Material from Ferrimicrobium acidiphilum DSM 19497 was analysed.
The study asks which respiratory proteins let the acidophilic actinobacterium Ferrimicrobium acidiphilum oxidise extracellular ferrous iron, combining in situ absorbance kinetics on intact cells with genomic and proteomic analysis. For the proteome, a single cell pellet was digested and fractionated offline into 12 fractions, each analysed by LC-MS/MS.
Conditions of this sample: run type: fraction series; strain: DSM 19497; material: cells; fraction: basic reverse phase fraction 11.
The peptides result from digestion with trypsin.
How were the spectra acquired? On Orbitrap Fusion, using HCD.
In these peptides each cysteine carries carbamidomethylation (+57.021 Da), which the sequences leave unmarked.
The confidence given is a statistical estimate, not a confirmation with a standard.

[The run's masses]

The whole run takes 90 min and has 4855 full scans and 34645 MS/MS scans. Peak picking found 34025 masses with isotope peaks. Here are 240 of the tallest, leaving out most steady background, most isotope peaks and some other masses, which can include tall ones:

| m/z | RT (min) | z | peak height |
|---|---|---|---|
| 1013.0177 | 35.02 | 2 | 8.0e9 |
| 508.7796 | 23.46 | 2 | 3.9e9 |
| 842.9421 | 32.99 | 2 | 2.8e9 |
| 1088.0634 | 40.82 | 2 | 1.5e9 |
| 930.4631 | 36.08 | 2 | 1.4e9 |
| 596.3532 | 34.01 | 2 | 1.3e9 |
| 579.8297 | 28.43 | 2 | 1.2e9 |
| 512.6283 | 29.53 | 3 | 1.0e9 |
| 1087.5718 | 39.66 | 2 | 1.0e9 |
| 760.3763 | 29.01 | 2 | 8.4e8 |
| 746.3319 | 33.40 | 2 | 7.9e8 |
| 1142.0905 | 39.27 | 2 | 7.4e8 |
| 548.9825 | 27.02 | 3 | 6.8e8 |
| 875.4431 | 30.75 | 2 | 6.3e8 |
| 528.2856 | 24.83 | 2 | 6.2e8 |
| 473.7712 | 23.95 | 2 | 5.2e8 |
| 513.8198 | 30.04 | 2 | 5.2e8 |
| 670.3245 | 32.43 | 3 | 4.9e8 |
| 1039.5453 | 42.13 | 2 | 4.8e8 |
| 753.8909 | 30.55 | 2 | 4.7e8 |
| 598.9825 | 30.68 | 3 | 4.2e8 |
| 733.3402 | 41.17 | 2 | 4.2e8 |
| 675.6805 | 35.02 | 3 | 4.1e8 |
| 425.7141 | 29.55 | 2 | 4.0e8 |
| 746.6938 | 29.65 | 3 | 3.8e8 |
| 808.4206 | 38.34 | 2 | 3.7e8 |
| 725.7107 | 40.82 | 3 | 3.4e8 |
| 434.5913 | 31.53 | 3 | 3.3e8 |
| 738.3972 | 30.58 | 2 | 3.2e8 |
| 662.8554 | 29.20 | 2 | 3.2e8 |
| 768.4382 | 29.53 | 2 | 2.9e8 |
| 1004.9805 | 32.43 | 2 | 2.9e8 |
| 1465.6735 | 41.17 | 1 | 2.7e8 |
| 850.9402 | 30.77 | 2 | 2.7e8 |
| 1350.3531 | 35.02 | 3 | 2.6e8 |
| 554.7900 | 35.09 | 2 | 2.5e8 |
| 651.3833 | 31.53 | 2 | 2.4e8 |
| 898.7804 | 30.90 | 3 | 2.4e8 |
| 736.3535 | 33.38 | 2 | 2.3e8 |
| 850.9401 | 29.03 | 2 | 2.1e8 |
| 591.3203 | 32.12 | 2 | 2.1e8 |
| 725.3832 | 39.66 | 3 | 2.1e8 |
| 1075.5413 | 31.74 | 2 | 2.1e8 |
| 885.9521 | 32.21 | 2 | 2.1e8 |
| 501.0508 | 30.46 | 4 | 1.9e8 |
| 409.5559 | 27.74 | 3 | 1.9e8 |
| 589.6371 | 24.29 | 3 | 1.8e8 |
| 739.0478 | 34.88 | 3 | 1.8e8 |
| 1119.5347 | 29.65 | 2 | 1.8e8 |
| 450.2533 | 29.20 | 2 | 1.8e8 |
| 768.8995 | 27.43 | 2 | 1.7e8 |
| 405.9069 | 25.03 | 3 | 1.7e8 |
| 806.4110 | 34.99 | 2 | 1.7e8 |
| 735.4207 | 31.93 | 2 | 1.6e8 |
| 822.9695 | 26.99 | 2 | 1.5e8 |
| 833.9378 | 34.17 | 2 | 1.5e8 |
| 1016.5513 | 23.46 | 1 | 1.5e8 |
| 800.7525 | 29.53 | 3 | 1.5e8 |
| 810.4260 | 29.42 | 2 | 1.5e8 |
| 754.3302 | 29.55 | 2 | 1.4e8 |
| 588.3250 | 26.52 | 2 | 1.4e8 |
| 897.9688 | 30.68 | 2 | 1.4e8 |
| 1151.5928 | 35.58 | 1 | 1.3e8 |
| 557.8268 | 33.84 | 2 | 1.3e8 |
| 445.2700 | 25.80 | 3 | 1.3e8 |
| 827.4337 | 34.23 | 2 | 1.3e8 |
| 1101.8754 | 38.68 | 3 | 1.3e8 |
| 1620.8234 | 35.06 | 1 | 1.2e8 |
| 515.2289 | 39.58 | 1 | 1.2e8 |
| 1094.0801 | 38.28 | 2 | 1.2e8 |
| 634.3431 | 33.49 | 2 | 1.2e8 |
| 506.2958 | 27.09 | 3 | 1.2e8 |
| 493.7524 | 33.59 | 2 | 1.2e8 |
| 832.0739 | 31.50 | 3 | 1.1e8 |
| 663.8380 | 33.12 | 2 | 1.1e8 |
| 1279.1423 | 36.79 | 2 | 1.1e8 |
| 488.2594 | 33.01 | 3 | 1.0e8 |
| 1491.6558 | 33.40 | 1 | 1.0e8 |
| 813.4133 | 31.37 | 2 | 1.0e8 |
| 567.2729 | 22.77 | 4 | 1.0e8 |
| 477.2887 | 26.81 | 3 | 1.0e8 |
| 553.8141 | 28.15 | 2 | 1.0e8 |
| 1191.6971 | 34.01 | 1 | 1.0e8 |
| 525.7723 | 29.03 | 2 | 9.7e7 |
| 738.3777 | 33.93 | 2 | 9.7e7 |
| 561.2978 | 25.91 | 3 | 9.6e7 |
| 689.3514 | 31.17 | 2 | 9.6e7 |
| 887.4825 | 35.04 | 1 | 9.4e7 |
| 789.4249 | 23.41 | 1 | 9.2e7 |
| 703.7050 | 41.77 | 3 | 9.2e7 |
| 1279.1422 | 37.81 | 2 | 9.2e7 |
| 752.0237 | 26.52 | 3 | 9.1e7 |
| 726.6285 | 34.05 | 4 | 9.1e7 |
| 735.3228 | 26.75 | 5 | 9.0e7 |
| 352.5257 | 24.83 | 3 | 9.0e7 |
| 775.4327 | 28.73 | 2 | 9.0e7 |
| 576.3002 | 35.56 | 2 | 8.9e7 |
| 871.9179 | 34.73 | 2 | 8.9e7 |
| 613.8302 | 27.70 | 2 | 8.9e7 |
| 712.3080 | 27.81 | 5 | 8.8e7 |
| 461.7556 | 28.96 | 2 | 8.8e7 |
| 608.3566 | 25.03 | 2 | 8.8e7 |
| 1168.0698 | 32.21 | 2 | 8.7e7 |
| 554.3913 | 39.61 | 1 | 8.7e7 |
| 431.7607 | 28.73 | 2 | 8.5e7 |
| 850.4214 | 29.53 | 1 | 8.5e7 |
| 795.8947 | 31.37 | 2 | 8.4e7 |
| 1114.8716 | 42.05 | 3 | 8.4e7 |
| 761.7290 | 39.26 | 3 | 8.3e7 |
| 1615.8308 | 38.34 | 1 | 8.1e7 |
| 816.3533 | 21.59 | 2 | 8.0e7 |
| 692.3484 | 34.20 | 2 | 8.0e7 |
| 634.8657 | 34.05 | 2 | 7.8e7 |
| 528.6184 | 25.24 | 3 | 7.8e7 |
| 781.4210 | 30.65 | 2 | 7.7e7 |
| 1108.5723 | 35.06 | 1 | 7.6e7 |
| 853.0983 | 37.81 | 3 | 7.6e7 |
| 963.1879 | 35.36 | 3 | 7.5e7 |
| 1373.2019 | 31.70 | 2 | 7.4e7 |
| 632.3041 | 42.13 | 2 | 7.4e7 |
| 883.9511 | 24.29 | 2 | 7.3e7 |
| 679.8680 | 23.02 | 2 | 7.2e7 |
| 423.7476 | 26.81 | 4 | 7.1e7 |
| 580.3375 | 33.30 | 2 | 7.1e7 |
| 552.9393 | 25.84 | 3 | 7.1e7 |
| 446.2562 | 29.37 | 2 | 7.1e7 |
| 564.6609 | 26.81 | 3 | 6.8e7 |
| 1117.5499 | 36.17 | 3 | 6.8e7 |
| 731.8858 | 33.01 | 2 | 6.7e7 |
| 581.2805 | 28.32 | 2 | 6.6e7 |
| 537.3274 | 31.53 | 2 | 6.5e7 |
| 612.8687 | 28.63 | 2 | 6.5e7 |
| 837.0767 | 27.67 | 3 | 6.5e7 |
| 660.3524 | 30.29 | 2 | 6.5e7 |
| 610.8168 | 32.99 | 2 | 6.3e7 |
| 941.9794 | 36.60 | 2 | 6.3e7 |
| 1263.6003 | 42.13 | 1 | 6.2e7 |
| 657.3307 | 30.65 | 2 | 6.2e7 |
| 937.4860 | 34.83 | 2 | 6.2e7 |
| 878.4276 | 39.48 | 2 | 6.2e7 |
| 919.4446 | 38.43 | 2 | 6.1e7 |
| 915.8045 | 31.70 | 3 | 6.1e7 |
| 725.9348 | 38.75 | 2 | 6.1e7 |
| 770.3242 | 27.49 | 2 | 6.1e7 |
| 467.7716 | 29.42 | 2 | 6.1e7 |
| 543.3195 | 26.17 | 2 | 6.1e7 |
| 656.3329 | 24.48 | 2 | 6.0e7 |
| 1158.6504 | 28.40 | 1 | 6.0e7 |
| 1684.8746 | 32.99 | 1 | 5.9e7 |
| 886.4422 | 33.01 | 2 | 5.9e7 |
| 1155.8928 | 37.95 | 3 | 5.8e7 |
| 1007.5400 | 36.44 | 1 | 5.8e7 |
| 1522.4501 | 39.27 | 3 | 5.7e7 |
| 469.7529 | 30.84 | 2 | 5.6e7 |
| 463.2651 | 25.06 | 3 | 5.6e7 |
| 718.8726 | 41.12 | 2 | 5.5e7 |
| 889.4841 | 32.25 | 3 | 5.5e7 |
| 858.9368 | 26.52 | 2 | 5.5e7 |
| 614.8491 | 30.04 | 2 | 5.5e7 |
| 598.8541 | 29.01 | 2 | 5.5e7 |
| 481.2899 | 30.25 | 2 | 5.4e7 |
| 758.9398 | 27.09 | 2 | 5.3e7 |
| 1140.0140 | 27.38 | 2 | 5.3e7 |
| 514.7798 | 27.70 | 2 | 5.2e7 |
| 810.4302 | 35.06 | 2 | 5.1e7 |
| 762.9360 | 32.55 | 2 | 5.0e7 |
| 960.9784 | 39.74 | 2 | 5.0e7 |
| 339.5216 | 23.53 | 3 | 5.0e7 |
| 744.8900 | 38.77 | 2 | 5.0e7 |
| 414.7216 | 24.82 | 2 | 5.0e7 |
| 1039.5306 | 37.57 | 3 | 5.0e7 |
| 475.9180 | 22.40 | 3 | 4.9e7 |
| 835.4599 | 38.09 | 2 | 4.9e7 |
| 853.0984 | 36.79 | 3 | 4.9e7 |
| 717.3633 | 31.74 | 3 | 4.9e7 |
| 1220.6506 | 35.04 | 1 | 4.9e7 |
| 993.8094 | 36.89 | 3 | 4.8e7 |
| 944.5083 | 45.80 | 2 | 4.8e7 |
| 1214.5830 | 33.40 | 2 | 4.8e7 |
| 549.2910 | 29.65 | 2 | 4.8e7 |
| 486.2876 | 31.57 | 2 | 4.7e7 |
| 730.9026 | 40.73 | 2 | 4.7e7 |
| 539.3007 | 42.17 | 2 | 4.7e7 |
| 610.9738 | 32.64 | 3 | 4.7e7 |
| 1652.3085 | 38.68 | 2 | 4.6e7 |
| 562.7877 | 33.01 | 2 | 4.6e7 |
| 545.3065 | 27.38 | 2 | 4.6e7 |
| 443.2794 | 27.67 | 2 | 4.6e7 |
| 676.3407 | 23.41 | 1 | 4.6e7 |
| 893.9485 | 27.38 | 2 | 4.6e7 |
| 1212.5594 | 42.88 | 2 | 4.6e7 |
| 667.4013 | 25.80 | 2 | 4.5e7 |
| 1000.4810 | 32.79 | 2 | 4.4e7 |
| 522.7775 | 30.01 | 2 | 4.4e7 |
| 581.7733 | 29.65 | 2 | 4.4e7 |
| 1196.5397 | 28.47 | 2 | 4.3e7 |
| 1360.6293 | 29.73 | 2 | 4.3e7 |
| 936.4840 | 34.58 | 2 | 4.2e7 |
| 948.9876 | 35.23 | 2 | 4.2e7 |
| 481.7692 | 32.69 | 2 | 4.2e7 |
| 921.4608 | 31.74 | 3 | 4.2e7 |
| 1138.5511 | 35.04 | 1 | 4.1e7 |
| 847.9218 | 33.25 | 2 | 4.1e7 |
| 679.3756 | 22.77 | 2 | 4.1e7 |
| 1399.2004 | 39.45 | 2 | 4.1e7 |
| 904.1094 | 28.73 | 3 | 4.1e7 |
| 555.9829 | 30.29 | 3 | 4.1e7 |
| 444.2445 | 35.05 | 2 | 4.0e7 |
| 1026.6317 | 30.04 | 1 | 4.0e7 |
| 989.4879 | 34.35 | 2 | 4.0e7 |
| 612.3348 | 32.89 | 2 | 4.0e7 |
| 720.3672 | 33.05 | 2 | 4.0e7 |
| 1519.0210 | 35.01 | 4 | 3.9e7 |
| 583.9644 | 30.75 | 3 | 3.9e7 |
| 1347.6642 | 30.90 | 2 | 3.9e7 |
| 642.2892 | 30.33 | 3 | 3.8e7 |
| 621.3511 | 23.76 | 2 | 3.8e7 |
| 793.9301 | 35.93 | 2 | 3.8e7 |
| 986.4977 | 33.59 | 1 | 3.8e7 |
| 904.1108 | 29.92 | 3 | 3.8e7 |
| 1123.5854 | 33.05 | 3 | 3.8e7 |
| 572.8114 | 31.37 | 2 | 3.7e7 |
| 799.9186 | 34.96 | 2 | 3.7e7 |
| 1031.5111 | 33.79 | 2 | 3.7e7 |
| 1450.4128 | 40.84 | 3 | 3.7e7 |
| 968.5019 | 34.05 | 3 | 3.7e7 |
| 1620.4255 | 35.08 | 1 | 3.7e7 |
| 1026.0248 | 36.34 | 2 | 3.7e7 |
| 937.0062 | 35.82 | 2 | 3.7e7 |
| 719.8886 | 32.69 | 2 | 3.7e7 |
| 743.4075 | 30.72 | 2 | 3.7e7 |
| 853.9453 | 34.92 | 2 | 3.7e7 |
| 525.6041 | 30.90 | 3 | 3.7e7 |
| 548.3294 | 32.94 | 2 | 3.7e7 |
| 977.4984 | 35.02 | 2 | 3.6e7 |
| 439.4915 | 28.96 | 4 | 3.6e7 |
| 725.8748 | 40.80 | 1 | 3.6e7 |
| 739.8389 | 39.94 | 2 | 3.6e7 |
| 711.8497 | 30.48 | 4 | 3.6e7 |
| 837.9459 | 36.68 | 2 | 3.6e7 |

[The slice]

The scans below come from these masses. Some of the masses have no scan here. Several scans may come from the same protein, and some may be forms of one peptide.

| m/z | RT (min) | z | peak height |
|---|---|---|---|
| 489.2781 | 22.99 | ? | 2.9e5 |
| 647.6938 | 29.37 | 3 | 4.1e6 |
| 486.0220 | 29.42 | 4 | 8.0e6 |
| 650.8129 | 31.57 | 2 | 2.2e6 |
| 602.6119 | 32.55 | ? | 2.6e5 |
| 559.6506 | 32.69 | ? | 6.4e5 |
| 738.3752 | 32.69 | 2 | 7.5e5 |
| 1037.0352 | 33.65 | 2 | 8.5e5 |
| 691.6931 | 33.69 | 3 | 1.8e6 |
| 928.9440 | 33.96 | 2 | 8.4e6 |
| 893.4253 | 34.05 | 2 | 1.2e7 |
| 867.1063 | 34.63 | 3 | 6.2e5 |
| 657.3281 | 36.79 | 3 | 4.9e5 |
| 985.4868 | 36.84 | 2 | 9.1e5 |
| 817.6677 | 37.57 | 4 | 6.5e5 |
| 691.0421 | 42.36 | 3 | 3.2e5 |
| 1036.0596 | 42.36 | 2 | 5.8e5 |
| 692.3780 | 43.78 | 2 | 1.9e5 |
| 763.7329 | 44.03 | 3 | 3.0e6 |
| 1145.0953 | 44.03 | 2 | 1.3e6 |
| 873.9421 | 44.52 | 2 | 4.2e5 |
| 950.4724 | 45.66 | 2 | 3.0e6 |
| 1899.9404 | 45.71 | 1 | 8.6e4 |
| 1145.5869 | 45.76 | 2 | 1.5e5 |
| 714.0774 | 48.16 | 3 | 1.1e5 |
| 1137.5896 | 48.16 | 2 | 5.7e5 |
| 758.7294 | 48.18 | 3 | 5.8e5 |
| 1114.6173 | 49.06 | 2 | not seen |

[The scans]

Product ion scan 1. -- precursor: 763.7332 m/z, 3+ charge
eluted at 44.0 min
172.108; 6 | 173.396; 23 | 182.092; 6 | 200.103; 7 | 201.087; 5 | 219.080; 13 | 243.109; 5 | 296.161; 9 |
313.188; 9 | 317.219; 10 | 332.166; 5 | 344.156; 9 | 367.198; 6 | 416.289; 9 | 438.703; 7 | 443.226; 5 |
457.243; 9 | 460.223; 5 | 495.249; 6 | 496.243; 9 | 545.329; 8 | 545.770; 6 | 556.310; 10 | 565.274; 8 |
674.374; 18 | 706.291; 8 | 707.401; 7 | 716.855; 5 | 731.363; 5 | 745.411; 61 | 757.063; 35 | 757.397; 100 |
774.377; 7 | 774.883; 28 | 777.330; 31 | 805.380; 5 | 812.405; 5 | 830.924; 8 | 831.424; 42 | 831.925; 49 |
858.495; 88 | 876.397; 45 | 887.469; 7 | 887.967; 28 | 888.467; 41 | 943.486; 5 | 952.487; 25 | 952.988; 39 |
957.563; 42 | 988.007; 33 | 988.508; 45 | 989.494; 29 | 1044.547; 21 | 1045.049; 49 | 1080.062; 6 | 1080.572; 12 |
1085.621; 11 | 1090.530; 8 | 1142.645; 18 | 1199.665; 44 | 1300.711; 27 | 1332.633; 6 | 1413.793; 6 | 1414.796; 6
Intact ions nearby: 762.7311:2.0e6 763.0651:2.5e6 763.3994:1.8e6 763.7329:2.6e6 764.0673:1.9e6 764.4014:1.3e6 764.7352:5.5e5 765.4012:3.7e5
First choice: AM(ox)LQDMAVLTGGQVIAEEVGLK 0.99
Fragment matches: y8 at 858.50, y7 at 745.41, b8 at 876.40, y12 at 1199.67, y9 at 957.56, b7 at 777.33, y13 at 1300.71, y6 at 674.37, y11 at 1142.65, b2 at 219.08, y10 at 1085.62, y3 at 317.22, int TGGQ at 344.16, y4 at 416.29, b6 at 706.29, y5 at 545.33, b10 at 1090.53, y14 2+ at 707.40, y14 isotope at 1414.80, y14 at 1413.79, b13 at 1332.63, int GGQ at 243.11, b4 at 460.22, b3 at 332.17

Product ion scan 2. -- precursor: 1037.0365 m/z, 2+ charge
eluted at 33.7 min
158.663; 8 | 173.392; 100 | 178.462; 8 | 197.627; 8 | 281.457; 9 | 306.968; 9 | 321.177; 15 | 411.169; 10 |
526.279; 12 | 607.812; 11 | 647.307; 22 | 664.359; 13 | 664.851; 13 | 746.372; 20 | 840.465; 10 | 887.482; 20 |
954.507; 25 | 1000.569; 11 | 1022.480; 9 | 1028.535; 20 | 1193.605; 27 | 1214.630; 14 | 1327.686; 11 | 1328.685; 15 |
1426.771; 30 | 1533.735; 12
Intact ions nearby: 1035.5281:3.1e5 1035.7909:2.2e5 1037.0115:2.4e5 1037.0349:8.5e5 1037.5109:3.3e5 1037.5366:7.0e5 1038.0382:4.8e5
First choice: RQEAILENPYIVYYSSK 0.90
Fragment matches: b12 at 1426.77, b8 at 954.51, y5 at 647.31, y6 at 746.37, precursor-NH3 2+ at 1028.54, b11 isotope at 1328.69, y3 at 321.18, b10 at 1214.63, b11 2+ at 664.36, b9 2+ at 526.28, b11 at 1327.69, b10 2+ at 607.81, b7 at 840.47

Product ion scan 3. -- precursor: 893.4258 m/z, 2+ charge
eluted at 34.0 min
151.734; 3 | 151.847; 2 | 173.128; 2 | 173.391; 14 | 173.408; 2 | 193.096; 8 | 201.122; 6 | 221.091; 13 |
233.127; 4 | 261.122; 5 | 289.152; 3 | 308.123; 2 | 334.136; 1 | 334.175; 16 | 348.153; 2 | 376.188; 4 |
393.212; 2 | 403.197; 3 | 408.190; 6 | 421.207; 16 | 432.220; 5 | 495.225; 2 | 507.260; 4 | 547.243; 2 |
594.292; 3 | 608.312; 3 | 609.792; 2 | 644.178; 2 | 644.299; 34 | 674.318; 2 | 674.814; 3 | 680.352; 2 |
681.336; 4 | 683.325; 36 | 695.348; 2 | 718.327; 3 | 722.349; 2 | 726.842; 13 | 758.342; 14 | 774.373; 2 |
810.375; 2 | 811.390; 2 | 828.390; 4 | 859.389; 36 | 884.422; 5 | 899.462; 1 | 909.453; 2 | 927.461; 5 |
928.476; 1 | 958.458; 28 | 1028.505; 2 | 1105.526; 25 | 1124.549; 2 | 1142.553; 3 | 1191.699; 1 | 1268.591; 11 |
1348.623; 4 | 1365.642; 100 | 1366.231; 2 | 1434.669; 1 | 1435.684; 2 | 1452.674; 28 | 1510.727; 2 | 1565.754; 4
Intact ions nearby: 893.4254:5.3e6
First choice: GYLSPYFVTNPDRQE 0.99
Fragment matches: y11 at 1365.64, y7 at 859.39, y11 2+ at 683.33, y5 at 644.30, y8 at 958.46, y12 at 1452.67, y9 at 1105.53, b3 at 334.18, b4 at 421.21, y6 at 758.34, y12 2+ at 726.84, b2 at 221.09, y10 at 1268.59, a2 at 193.10, int LS at 201.12, int PYF at 408.19, b8 at 927.46, precursor-H2O 2+ at 884.42, int PY at 261.12, y3 at 432.22, b7 at 828.39, int PYFV at 507.26, y13 at 1565.75, int PY-CO at 233.13, y11-NH3 at 1348.62, b4-H2O at 403.20, y12-NH3 2+ at 718.33, y11-NH3 2+ at 674.81, b10 at 1142.55, b13 at 1510.73, b7-H2O at 810.38, int SPY at 348.15, b10-H2O at 1124.55, int SPYF at 495.23, b8-H2O at 909.45, int PYFVTN at 722.35, a4 at 393.21, y11-H2O 2+ at 674.32, b9 at 1028.51, y13-H2O 2+ at 774.37, y4 at 547.24, y12-H2O isotope at 1435.68, b14-NH3 2+ at 811.39, int LS-CO at 173.13, y12-H2O at 1434.67, a8 at 899.46

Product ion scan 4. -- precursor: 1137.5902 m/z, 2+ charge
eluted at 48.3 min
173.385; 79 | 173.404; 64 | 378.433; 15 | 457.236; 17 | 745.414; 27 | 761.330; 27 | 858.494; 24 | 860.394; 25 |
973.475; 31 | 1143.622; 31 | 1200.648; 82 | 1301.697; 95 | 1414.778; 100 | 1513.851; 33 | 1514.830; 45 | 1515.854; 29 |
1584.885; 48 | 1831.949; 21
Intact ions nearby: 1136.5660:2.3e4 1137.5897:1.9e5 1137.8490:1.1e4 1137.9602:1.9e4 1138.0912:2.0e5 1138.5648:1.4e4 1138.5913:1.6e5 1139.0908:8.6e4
First choice: AMLQDMAVLTGGQ(deam)VIAEEVGLK 0.85
Fragment matches: y14 at 1414.78, y13 at 1301.70, y12 at 1200.65, y16 at 1584.89, y15 at 1513.85, b9 at 973.48, y11 at 1143.62, y7 at 745.41, b7 at 761.33, b8 at 860.39, y8 at 858.49

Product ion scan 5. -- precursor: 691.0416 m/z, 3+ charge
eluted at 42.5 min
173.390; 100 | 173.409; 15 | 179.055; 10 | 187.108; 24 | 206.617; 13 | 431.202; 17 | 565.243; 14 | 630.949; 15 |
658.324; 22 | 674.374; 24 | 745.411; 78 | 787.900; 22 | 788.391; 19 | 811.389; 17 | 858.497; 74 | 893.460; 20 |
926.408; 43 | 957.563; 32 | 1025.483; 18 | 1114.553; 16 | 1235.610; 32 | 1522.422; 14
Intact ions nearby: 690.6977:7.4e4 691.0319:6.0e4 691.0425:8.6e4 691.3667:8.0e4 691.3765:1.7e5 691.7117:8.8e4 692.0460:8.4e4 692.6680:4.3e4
Against scan 1, this peptide measures about 218.07 Da lighter. The peaks in common include that scan's y6, y7, y8 and y9. Moved by the same mass: that scan's b8 to 658.32 (b6 here), b13 to 1114.55 (b11 here).
First choice: LQDMAVLTGGQVIAEEVGLK 0.90
Fragment matches: y7 at 745.41, y8 at 858.50, y9 at 957.56, y6 at 674.37, b6 at 658.32, b11 at 1114.55

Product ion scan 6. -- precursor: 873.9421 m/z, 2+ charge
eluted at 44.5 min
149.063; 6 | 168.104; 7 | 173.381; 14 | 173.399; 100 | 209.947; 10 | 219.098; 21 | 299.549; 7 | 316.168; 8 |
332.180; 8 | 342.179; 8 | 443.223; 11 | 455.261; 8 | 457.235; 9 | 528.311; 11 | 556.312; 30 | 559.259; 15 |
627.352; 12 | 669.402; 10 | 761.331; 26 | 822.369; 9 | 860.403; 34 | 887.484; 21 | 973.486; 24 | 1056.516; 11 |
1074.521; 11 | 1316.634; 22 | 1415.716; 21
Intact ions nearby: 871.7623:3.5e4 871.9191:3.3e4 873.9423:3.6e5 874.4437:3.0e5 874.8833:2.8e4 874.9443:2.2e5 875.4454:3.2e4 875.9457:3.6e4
Compared with scan 4, the neutral mass is about 527.30 Da lighter. Shared peaks include that scan's b7, b8 and b9. Shifted by that mass: scan 4's y14 to 887.48 (y9 here).
First choice: AMLQDMAVLTGGQVIAE 0.99
Fragment matches: b8 at 860.40, b7 at 761.33, b9 at 973.49, b13 at 1316.63, y9 at 887.48, y2 at 219.10, b14 at 1415.72, b5 at 559.26, b10-H2O at 1056.52, b10 at 1074.52, y3 at 332.18, int GGQV at 342.18, b3 at 316.17

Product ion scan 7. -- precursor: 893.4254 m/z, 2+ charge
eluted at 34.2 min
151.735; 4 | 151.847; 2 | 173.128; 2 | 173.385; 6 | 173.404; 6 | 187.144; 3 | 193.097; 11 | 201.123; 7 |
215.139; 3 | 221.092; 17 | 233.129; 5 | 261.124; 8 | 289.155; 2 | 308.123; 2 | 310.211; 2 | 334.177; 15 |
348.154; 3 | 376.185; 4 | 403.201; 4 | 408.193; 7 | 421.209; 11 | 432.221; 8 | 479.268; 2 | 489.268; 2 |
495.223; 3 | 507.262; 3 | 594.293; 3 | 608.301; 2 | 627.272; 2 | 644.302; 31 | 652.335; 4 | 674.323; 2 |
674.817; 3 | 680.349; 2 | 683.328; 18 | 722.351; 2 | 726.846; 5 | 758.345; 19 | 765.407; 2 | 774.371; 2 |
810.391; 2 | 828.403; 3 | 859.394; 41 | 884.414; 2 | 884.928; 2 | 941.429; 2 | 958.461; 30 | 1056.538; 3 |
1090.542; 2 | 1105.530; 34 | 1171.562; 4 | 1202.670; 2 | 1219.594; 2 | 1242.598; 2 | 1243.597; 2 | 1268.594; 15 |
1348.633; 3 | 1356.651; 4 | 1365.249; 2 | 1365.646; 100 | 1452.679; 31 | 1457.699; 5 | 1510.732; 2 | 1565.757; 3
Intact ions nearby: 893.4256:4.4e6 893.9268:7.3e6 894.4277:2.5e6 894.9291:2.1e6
Same precursor as scan 3 and at about the same time. The peaks in common include scan 3's y8, y9, y10, y11, y11 2+, y12, y12 2+ and y13.
First choice: GYLSPYFVTNPDRQE 0.99
Fragment matches: y11 at 1365.65, y7 at 859.39, y9 at 1105.53, y12 at 1452.68, y5 at 644.30, y8 at 958.46, y6 at 758.35, y11 2+ at 683.33, b2 at 221.09, y10 at 1268.59, b3 at 334.18, a2 at 193.10, b4 at 421.21, int PY at 261.12, y3 at 432.22, int PYF at 408.19, int LS at 201.12, y12 2+ at 726.85, int PY-CO at 233.13, b4-H2O at 403.20, y13 at 1565.76, int SPY at 348.15, int SPYF at 495.22, int PYFV at 507.26, y11-NH3 2+ at 674.82, b7-H2O at 810.39, y8-NH3 at 941.43, y11-H2O 2+ at 674.32, y5-NH3 at 627.27, int LS-CO at 173.13, int PYFVTN at 722.35, precursor-H2O 2+ at 884.41, b13 at 1510.73

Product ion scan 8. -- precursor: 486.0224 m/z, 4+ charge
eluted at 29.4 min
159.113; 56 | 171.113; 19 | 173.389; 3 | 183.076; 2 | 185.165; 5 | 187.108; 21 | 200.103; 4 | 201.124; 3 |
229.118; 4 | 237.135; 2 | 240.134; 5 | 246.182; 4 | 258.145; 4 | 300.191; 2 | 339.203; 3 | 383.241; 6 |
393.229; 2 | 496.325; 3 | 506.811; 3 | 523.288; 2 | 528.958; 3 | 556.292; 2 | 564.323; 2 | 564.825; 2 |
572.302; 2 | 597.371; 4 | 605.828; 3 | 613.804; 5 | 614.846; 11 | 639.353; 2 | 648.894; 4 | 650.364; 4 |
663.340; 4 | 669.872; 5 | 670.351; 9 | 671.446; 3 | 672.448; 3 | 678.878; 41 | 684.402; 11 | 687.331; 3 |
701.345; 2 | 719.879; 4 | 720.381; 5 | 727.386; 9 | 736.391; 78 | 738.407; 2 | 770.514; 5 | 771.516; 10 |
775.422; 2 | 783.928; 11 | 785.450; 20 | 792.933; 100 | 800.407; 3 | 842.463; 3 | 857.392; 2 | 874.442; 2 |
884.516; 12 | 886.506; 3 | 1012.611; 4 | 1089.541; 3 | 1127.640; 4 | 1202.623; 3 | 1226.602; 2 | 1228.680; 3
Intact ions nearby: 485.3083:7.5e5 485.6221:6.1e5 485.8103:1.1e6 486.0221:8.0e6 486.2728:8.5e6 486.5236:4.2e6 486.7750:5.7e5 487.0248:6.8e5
First choice: AVSVIN(deam)GATDKVTSTLHVK 0.99
Fragment matches: y15 2+ at 792.93, y14 2+ at 736.39, int VS-CO at 159.11, y13 2+ at 678.88, int VS at 187.11, y7 at 785.45, b2 at 171.11, y8 at 884.52, y15-H2O 2+ at 783.93, y6 at 684.40, y11 2+ at 614.85, y14-H2O 2+ at 727.39, y3 at 383.24, b3-H2O at 240.13, y13-H2O 2+ at 669.87, y12 2+ at 650.36, int IN(deam) at 229.12, y9 at 1012.61, b3 at 258.15, y2 at 246.18, y10 at 1127.64, y5 at 597.37, y4 at 496.33, y9 2+ at 506.81, y11 at 1228.68, int VT at 201.12, y15 3+ at 528.96, y16 2+ at 842.46, b4-H2O at 339.20, y7 2+ at 393.23, y10 2+ isotope at 564.83, int HV at 237.14, int SVI at 300.19, y10 2+ at 564.32

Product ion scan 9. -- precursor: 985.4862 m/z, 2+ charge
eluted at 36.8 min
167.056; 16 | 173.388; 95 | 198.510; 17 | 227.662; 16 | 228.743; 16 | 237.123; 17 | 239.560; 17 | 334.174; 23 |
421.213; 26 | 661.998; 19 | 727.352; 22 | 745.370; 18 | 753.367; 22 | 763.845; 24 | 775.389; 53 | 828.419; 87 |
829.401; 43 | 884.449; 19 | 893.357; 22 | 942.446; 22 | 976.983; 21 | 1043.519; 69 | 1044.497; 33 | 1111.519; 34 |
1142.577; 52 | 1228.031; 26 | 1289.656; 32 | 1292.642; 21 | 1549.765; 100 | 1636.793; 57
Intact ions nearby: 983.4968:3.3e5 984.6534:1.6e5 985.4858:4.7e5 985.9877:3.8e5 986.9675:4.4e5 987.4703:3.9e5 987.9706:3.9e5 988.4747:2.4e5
Compared with scan 3, the neutral mass is about 184.12 Da heavier. Shared peaks include that scan's b3 and b4. Moved by the same mass: scan 3's y5 to 828.42 (y7 here), y6 to 942.45 (y8 here), y7 to 1043.52 (y9 here), y8 to 1142.58 (y10 here), y9 to 1289.66 (y11 here).
First choice: GYLSPYFVTNPDRQEAI 0.90
Fragment matches: y13 at 1549.77, y7 at 828.42, y9 at 1043.52, y14 at 1636.79, y13 2+ at 775.39, y10 at 1142.58, y11 at 1289.66, b4 at 421.21, b3 at 334.17, y8 at 942.45, precursor-NH3 2+ at 976.98

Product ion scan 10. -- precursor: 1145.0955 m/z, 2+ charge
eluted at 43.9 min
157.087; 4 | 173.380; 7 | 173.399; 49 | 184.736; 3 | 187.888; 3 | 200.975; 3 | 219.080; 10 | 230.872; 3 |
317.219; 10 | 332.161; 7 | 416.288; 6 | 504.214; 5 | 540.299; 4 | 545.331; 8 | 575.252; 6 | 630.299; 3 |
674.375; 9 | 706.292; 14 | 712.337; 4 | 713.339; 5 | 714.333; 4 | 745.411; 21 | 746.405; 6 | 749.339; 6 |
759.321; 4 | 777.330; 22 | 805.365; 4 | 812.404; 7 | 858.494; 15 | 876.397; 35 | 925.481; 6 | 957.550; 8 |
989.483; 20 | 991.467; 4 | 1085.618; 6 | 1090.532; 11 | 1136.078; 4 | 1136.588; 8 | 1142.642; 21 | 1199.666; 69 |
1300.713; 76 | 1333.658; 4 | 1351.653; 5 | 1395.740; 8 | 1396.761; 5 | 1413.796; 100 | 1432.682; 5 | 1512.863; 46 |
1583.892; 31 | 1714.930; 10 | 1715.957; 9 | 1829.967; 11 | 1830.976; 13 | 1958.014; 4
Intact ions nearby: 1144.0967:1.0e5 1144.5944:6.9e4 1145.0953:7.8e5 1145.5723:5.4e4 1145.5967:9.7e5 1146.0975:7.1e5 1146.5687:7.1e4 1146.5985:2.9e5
The same neutral mass as scan 1, at another charge and at about the same time. The peaks in common include scan 1's y6, y7, y8, y10, y11, y12, y13 and y14.
First choice: AM(ox)LQDMAVLTGGQVIAEEVGLK 0.99
Fragment matches: y14 at 1413.80, y13 at 1300.71, y12 at 1199.67, y15 at 1512.86, b8 at 876.40, y16 at 1583.89, b7 at 777.33, y7 at 745.41, y11 at 1142.64, b9 at 989.48, y8 at 858.49, b6 at 706.29, y18 isotope at 1830.98, b10 at 1090.53, y18 at 1829.97, b2 at 219.08, y3 at 317.22, y17 at 1714.93, y6 at 674.38, y5 at 545.33, precursor-NH3 2+ at 1136.59, b3 at 332.16, b5 at 575.25, b9-CH4SO at 925.48, y4 at 416.29, y10 at 1085.62, int M(ox)LQD at 504.21, y14-NH3 at 1396.76, b7-H2O at 759.32, y19 at 1958.01

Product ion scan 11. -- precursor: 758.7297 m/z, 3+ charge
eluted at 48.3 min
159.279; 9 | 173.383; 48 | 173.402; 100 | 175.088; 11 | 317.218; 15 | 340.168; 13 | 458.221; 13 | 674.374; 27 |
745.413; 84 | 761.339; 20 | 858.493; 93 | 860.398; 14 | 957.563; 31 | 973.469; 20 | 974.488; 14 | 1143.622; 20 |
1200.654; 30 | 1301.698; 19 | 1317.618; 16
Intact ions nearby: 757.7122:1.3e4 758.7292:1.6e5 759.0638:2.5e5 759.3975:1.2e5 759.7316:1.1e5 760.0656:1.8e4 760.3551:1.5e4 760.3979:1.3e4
Same neutral mass as scan 4, in a different charge state and at about the same time. The peaks in common include scan 4's b7, b8, b9, y7, y8, y11, y12 and y13.
First choice: AMLQDMAVLTGGQ(deam)VIAEEVGLK 0.85
Fragment matches: y8 at 858.49, y7 at 745.41, y9 at 957.56, y12 at 1200.65, y6 at 674.37, b9 at 973.47, y11 at 1143.62, b7 at 761.34, y13 at 1301.70, b13 at 1317.62, y3 at 317.22, b8 at 860.40, a2 at 175.09

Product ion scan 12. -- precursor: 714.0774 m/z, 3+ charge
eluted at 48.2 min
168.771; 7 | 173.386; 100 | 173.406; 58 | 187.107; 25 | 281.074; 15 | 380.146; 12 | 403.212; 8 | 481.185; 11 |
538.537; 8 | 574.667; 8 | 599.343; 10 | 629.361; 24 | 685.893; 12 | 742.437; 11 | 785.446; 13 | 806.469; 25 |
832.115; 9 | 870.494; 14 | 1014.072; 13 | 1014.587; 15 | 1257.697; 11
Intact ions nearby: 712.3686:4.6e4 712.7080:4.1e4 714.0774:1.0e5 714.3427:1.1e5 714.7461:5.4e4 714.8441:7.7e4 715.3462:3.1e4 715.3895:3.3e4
First choice: ISSIQQLLPLLEKVMQSGR 0.90
Fragment matches: y14 2+ at 806.47, y11 2+ at 629.36, y15 2+ at 870.49, y18 2+ at 1014.07, y12 2+ at 685.89, y13 2+ at 742.44, y11 at 1257.70

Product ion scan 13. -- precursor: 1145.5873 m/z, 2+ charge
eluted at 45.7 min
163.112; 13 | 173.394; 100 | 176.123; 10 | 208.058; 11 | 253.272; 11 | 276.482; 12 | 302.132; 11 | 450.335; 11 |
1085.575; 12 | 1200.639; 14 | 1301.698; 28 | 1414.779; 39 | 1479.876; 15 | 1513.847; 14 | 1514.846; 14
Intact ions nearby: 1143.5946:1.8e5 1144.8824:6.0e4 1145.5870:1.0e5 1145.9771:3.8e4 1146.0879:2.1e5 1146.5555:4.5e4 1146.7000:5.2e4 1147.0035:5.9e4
First choice: AM(ox)LQDMAVLTGGQ(deam)VIAEEVGLK 0.25 or AMLQDM(ox)AVLTGGQ(deam)VIAEEVGLK 0.25
Fragment matches under the best match: y14 at 1414.78, y13 at 1301.70, y15 isotope at 1514.85, y12 at 1200.64, y15 at 1513.85

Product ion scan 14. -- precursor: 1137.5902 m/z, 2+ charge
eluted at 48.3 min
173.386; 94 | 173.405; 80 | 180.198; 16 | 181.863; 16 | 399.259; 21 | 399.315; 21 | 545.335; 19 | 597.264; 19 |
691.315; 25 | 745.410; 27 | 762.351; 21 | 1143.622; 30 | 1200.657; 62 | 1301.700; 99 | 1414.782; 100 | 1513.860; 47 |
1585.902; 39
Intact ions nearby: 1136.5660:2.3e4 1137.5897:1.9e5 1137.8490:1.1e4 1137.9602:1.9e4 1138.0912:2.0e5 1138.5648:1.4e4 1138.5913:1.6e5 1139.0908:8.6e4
Same precursor as scan 4 and at about the same time. Recurring here: that scan's y7, y11, y12, y13, y14 and y15.
First choice: AMLQDMAVLTGGQ(deam)VIAEEVGLK 0.85
Fragment matches: y14 at 1414.78, y13 at 1301.70, y12 at 1200.66, y15 at 1513.86, y11 at 1143.62, y7 at 745.41, y4-NH3 at 399.26, y5 at 545.34

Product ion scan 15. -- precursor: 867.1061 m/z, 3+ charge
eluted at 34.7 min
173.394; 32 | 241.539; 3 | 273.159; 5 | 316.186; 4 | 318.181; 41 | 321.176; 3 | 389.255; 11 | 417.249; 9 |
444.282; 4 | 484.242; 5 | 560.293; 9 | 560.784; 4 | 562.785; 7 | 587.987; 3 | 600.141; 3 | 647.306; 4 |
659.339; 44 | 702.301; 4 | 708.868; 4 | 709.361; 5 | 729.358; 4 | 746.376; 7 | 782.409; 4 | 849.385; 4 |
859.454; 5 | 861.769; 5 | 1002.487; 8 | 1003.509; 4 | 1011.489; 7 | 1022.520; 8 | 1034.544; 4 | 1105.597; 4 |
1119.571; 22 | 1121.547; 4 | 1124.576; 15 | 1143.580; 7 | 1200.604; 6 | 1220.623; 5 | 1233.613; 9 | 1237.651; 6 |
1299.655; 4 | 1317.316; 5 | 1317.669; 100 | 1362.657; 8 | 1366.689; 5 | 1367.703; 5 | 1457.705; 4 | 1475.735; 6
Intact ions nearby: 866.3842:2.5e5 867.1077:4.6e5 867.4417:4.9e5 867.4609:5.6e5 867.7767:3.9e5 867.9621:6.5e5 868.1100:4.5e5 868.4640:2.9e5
Relative to scan 2, this peptide measures about 526.24 Da heavier. Recurring here: that scan's y3, y5 and y6. Shifted by that mass: that scan's b7 to 1366.69 (b12 here).
First choice: VTNPDRQEAILENPYIVYYSSK 0.99
Fragment matches: y9 at 1119.57, b10 at 1124.58, y9 2+ at 560.29, y10 at 1233.61, y8 at 1022.52, y11 at 1362.66, b10 2+ at 562.79, b9 at 1011.49, y6 at 746.38, y12 at 1475.74, b11 at 1237.65, b11-NH3 at 1220.62, b12 isotope at 1367.70, y7 at 859.45, y4 at 484.24, b12 at 1366.69, y5 at 647.31, y6-NH3 at 729.36, y12-H2O at 1457.71, y3 at 321.18

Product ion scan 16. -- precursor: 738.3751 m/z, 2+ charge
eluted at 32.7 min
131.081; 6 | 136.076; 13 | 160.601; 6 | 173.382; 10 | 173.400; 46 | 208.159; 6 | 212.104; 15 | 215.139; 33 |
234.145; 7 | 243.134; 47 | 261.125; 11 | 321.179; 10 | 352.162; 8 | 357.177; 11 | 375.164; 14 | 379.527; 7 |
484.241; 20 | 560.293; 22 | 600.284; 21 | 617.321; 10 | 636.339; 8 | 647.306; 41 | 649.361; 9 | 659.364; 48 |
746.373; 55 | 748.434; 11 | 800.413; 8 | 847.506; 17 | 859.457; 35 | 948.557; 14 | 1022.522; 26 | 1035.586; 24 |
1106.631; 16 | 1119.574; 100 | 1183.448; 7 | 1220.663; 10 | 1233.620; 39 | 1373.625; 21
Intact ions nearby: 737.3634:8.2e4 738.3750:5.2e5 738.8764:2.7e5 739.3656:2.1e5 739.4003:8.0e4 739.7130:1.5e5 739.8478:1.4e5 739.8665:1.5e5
Relative to scan 2, this peptide measures about 597.32 Da lighter. Shared peaks include that scan's y3, y5 and y6. Moved by the same mass: that scan's b7 to 243.13 (b2 here), b8 to 357.18 (b3 here).
First choice: LENPYIVYYSSK 0.99
Fragment matches: y9 at 1119.57, y6 at 746.37, b2 at 243.13, y5 at 647.31, y10 at 1233.62, y7 at 859.46, a2 at 215.14, y8 at 1022.52, y9 2+ at 560.29, y4 at 484.24, int NP at 212.10, immonium Y at 136.08, b3 at 357.18, int PY at 261.13, y3 at 321.18, int PYIVY at 636.34, y2 at 234.15

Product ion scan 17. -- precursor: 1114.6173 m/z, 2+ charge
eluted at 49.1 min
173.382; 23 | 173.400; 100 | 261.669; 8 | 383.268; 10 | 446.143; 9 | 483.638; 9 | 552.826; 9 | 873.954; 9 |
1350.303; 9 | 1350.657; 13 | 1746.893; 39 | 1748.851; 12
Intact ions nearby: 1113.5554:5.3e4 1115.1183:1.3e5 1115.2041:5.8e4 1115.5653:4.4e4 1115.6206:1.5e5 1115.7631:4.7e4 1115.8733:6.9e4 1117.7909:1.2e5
First choice: LAVVVPWISGAFLACPTSALR 0.60
Fragment matches: y16 at 1746.89, y13 at 1350.66, b4 at 383.27, y16 2+ at 873.95

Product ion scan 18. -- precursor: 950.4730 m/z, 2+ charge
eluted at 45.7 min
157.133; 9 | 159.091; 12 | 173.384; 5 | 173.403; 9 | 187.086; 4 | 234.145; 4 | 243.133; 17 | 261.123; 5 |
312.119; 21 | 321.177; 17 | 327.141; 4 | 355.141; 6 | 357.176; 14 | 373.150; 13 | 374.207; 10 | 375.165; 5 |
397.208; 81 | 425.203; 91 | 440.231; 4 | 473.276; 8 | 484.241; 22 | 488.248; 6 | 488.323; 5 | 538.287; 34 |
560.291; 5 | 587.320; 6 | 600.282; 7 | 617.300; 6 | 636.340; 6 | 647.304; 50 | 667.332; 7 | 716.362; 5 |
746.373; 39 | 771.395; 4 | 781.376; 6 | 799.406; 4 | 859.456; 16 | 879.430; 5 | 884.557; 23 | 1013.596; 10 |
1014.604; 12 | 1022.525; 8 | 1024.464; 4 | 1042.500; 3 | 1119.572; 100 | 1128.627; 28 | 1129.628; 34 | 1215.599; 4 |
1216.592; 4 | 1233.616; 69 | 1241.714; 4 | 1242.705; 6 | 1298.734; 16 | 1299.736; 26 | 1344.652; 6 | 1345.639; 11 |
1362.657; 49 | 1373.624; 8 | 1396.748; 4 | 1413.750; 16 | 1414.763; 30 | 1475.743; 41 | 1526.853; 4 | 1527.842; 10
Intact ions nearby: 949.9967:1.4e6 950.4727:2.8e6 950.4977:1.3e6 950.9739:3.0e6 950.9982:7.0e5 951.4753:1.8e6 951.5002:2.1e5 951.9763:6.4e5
Against scan 2, the neutral mass is about 173.13 Da lighter. The peaks in common include scan 2's y3, y5 and y6. Shifted by that mass: scan 2's b7 to 667.33 (b6 here), b8 to 781.38 (b7 here).
First choice: (pyro)-QEAILENPYIVYYSSK 0.99
Fragment matches: y9 at 1119.57, b4 at 425.20, a4 at 397.21, y10 at 1233.62, y5 at 647.30, y11 at 1362.66, y12 at 1475.74, y6 at 746.37, b5 at 538.29, y4 at 484.24, b3 at 312.12, int LE at 243.13, y3 at 321.18, y7 at 859.46, int LEN at 357.18, y11-NH3 at 1345.64, int PYI at 374.21, y8 at 1022.53, int PYIV at 473.28, b6 at 667.33, int PYIVY at 636.34, int NPYI at 488.25, b7 at 781.38, y11-H2O at 1344.65, int NPY at 375.17, y9 2+ at 560.29, int PY at 261.12, y10-NH3 at 1216.59, y2 at 234.15, int PYIVYY at 799.41, y10-H2O at 1215.60, b9-NH3 at 1024.46

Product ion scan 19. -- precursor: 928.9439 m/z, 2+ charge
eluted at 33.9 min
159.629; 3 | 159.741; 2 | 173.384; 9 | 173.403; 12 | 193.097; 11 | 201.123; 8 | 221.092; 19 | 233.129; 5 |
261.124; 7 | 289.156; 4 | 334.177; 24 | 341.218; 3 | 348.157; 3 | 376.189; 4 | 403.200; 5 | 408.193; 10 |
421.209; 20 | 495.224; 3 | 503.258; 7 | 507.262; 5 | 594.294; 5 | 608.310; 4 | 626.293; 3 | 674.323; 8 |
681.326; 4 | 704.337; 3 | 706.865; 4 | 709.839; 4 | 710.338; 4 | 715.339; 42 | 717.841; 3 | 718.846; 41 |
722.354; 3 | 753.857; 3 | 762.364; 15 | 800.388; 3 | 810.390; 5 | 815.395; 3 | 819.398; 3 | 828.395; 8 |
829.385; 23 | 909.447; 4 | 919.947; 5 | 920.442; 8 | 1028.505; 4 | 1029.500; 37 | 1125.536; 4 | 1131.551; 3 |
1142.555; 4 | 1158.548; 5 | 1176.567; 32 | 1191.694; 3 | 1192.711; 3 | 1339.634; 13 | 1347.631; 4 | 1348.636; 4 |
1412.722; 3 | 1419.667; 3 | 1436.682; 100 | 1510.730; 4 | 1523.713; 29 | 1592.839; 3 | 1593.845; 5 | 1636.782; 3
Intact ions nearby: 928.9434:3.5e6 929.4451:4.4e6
Relative to scan 3, the neutral mass is about 71.04 Da heavier. Shared peaks include that scan's b2, b3, b4, b7, b9, b10 and b13. Shifted by that mass: scan 3's y3 to 503.26 (y4 here), y5 to 715.34 (y6 here), y6 to 829.39 (y7 here), y8 to 1029.50 (y9 here), y9 to 1176.57 (y10 here).
First choice: GYLSPYFVTNPDRQEA 0.99
Fragment matches: y12 at 1436.68, y6 at 715.34, y12 2+ at 718.85, y9 at 1029.50, y10 at 1176.57, y13 at 1523.71, b3 at 334.18, y7 at 829.39, b4 at 421.21, b2 at 221.09, y13 2+ at 762.36, y11 at 1339.63, a2 at 193.10, int PYF at 408.19, precursor-NH3 2+ at 920.44, b7 at 828.40, int LS at 201.12, y4 at 503.26, int PY at 261.12, y10-H2O at 1158.55, int PY-CO at 233.13, int PYFV at 507.26, b7-H2O at 810.39, b4-H2O at 403.20, precursor-H2O 2+ at 919.95, b8-H2O at 909.45, y12-NH3 2+ at 710.34, int PYFVT at 608.31, y12-H2O 2+ at 709.84, b13 at 1510.73, b10 at 1142.56, b9 at 1028.51, b10-NH3 at 1125.54, b6 at 681.33, int SPY at 348.16, int PYFVTN at 722.35, int SPYF at 495.22, y12-NH3 at 1419.67, int PDRQE at 626.29

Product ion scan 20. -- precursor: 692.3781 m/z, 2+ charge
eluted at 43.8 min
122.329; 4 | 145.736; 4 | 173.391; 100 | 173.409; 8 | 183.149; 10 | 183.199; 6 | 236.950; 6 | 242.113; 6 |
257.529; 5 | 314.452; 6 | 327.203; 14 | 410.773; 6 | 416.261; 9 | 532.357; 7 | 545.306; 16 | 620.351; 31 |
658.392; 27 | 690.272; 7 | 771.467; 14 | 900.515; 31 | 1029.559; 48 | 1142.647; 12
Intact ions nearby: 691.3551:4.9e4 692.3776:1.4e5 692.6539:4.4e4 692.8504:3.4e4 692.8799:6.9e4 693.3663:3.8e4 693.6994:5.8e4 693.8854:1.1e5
First choice: SGPIEQ(deam)LIEQLR 0.99
Fragment matches: y8 at 1029.56, y10 2+ at 620.35, y7 at 900.52, y5 at 658.39, y4 at 545.31, y6 at 771.47, y9 at 1142.65, y3 at 416.26, b3 at 242.11

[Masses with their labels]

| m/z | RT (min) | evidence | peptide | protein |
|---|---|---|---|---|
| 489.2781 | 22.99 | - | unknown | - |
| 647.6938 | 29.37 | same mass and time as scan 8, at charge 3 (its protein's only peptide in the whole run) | AVSVIN(deam)GATDKVTSTLHVK | YncE family protein (A0A0D8FUT1) (rests on one peptide) |
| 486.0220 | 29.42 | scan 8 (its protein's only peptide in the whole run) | AVSVIN(deam)GATDKVTSTLHVK | YncE family protein (A0A0D8FUT1) (rests on one peptide) |
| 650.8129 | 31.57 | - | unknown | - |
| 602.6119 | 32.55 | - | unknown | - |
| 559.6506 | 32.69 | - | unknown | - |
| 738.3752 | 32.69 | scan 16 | LENPYIVYYSSK | groEL2 |
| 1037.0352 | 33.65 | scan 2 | RQEAILENPYIVYYSSK | groEL2 |
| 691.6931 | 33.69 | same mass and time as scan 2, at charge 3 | RQEAILENPYIVYYSSK | groEL2 |
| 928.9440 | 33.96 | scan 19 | GYLSPYFVTNPDRQEA | groEL2 |
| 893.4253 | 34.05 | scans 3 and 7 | GYLSPYFVTNPDRQE | groEL2 |
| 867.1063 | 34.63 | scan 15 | VTNPDRQEAILENPYIVYYSSK | groEL2 |
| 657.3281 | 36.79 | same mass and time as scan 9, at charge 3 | GYLSPYFVTNPDRQEAI | groEL2 |
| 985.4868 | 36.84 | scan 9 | GYLSPYFVTNPDRQEAI | groEL2 |
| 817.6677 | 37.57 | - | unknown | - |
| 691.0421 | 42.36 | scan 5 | LQDMAVLTGGQVIAEEVGLK | groEL2 |
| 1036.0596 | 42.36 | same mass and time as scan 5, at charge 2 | LQDMAVLTGGQVIAEEVGLK | groEL2 |
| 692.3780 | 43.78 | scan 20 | SGPIEQ(deam)LIEQLR | wbbL2 |
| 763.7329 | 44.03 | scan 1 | AM(ox)LQDMAVLTGGQVIAEEVGLK | groEL2 |
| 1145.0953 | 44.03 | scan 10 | AM(ox)LQDMAVLTGGQVIAEEVGLK | groEL2 |
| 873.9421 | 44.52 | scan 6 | AMLQDMAVLTGGQVIAE | groEL2 |
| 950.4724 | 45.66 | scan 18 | (pyro)-QEAILENPYIVYYSSK | groEL2 |
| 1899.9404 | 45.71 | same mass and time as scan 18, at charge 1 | (pyro)-QEAILENPYIVYYSSK | groEL2 |
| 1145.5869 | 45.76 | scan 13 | AM(ox)LQDMAVLTGGQ(deam)VIAEEVGLK (only a guess) | groEL2, if the peptide is right |
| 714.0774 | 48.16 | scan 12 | ISSIQQLLPLLEKVMQSGR | groEL2 |
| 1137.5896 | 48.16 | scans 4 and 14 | AMLQDMAVLTGGQ(deam)VIAEEVGLK | groEL2 |
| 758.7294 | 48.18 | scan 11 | AMLQDMAVLTGGQ(deam)VIAEEVGLK | groEL2 |
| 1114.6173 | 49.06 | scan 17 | LAVVVPWISGAFLACPTSALR (uncertain) | wbbL2, if the peptide is right |

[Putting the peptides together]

- Scans 1, 2, 3, 4, 5, 6, 7, 9, 10, 11, 12, 14, 15, 16, 18 and 19: 11 peptides of Chaperonin GroEL (groEL2, A0A0D8FX83). These scans cover residues 196-243 and 285-306 of its 550 residues. Scan 13 may belong here too.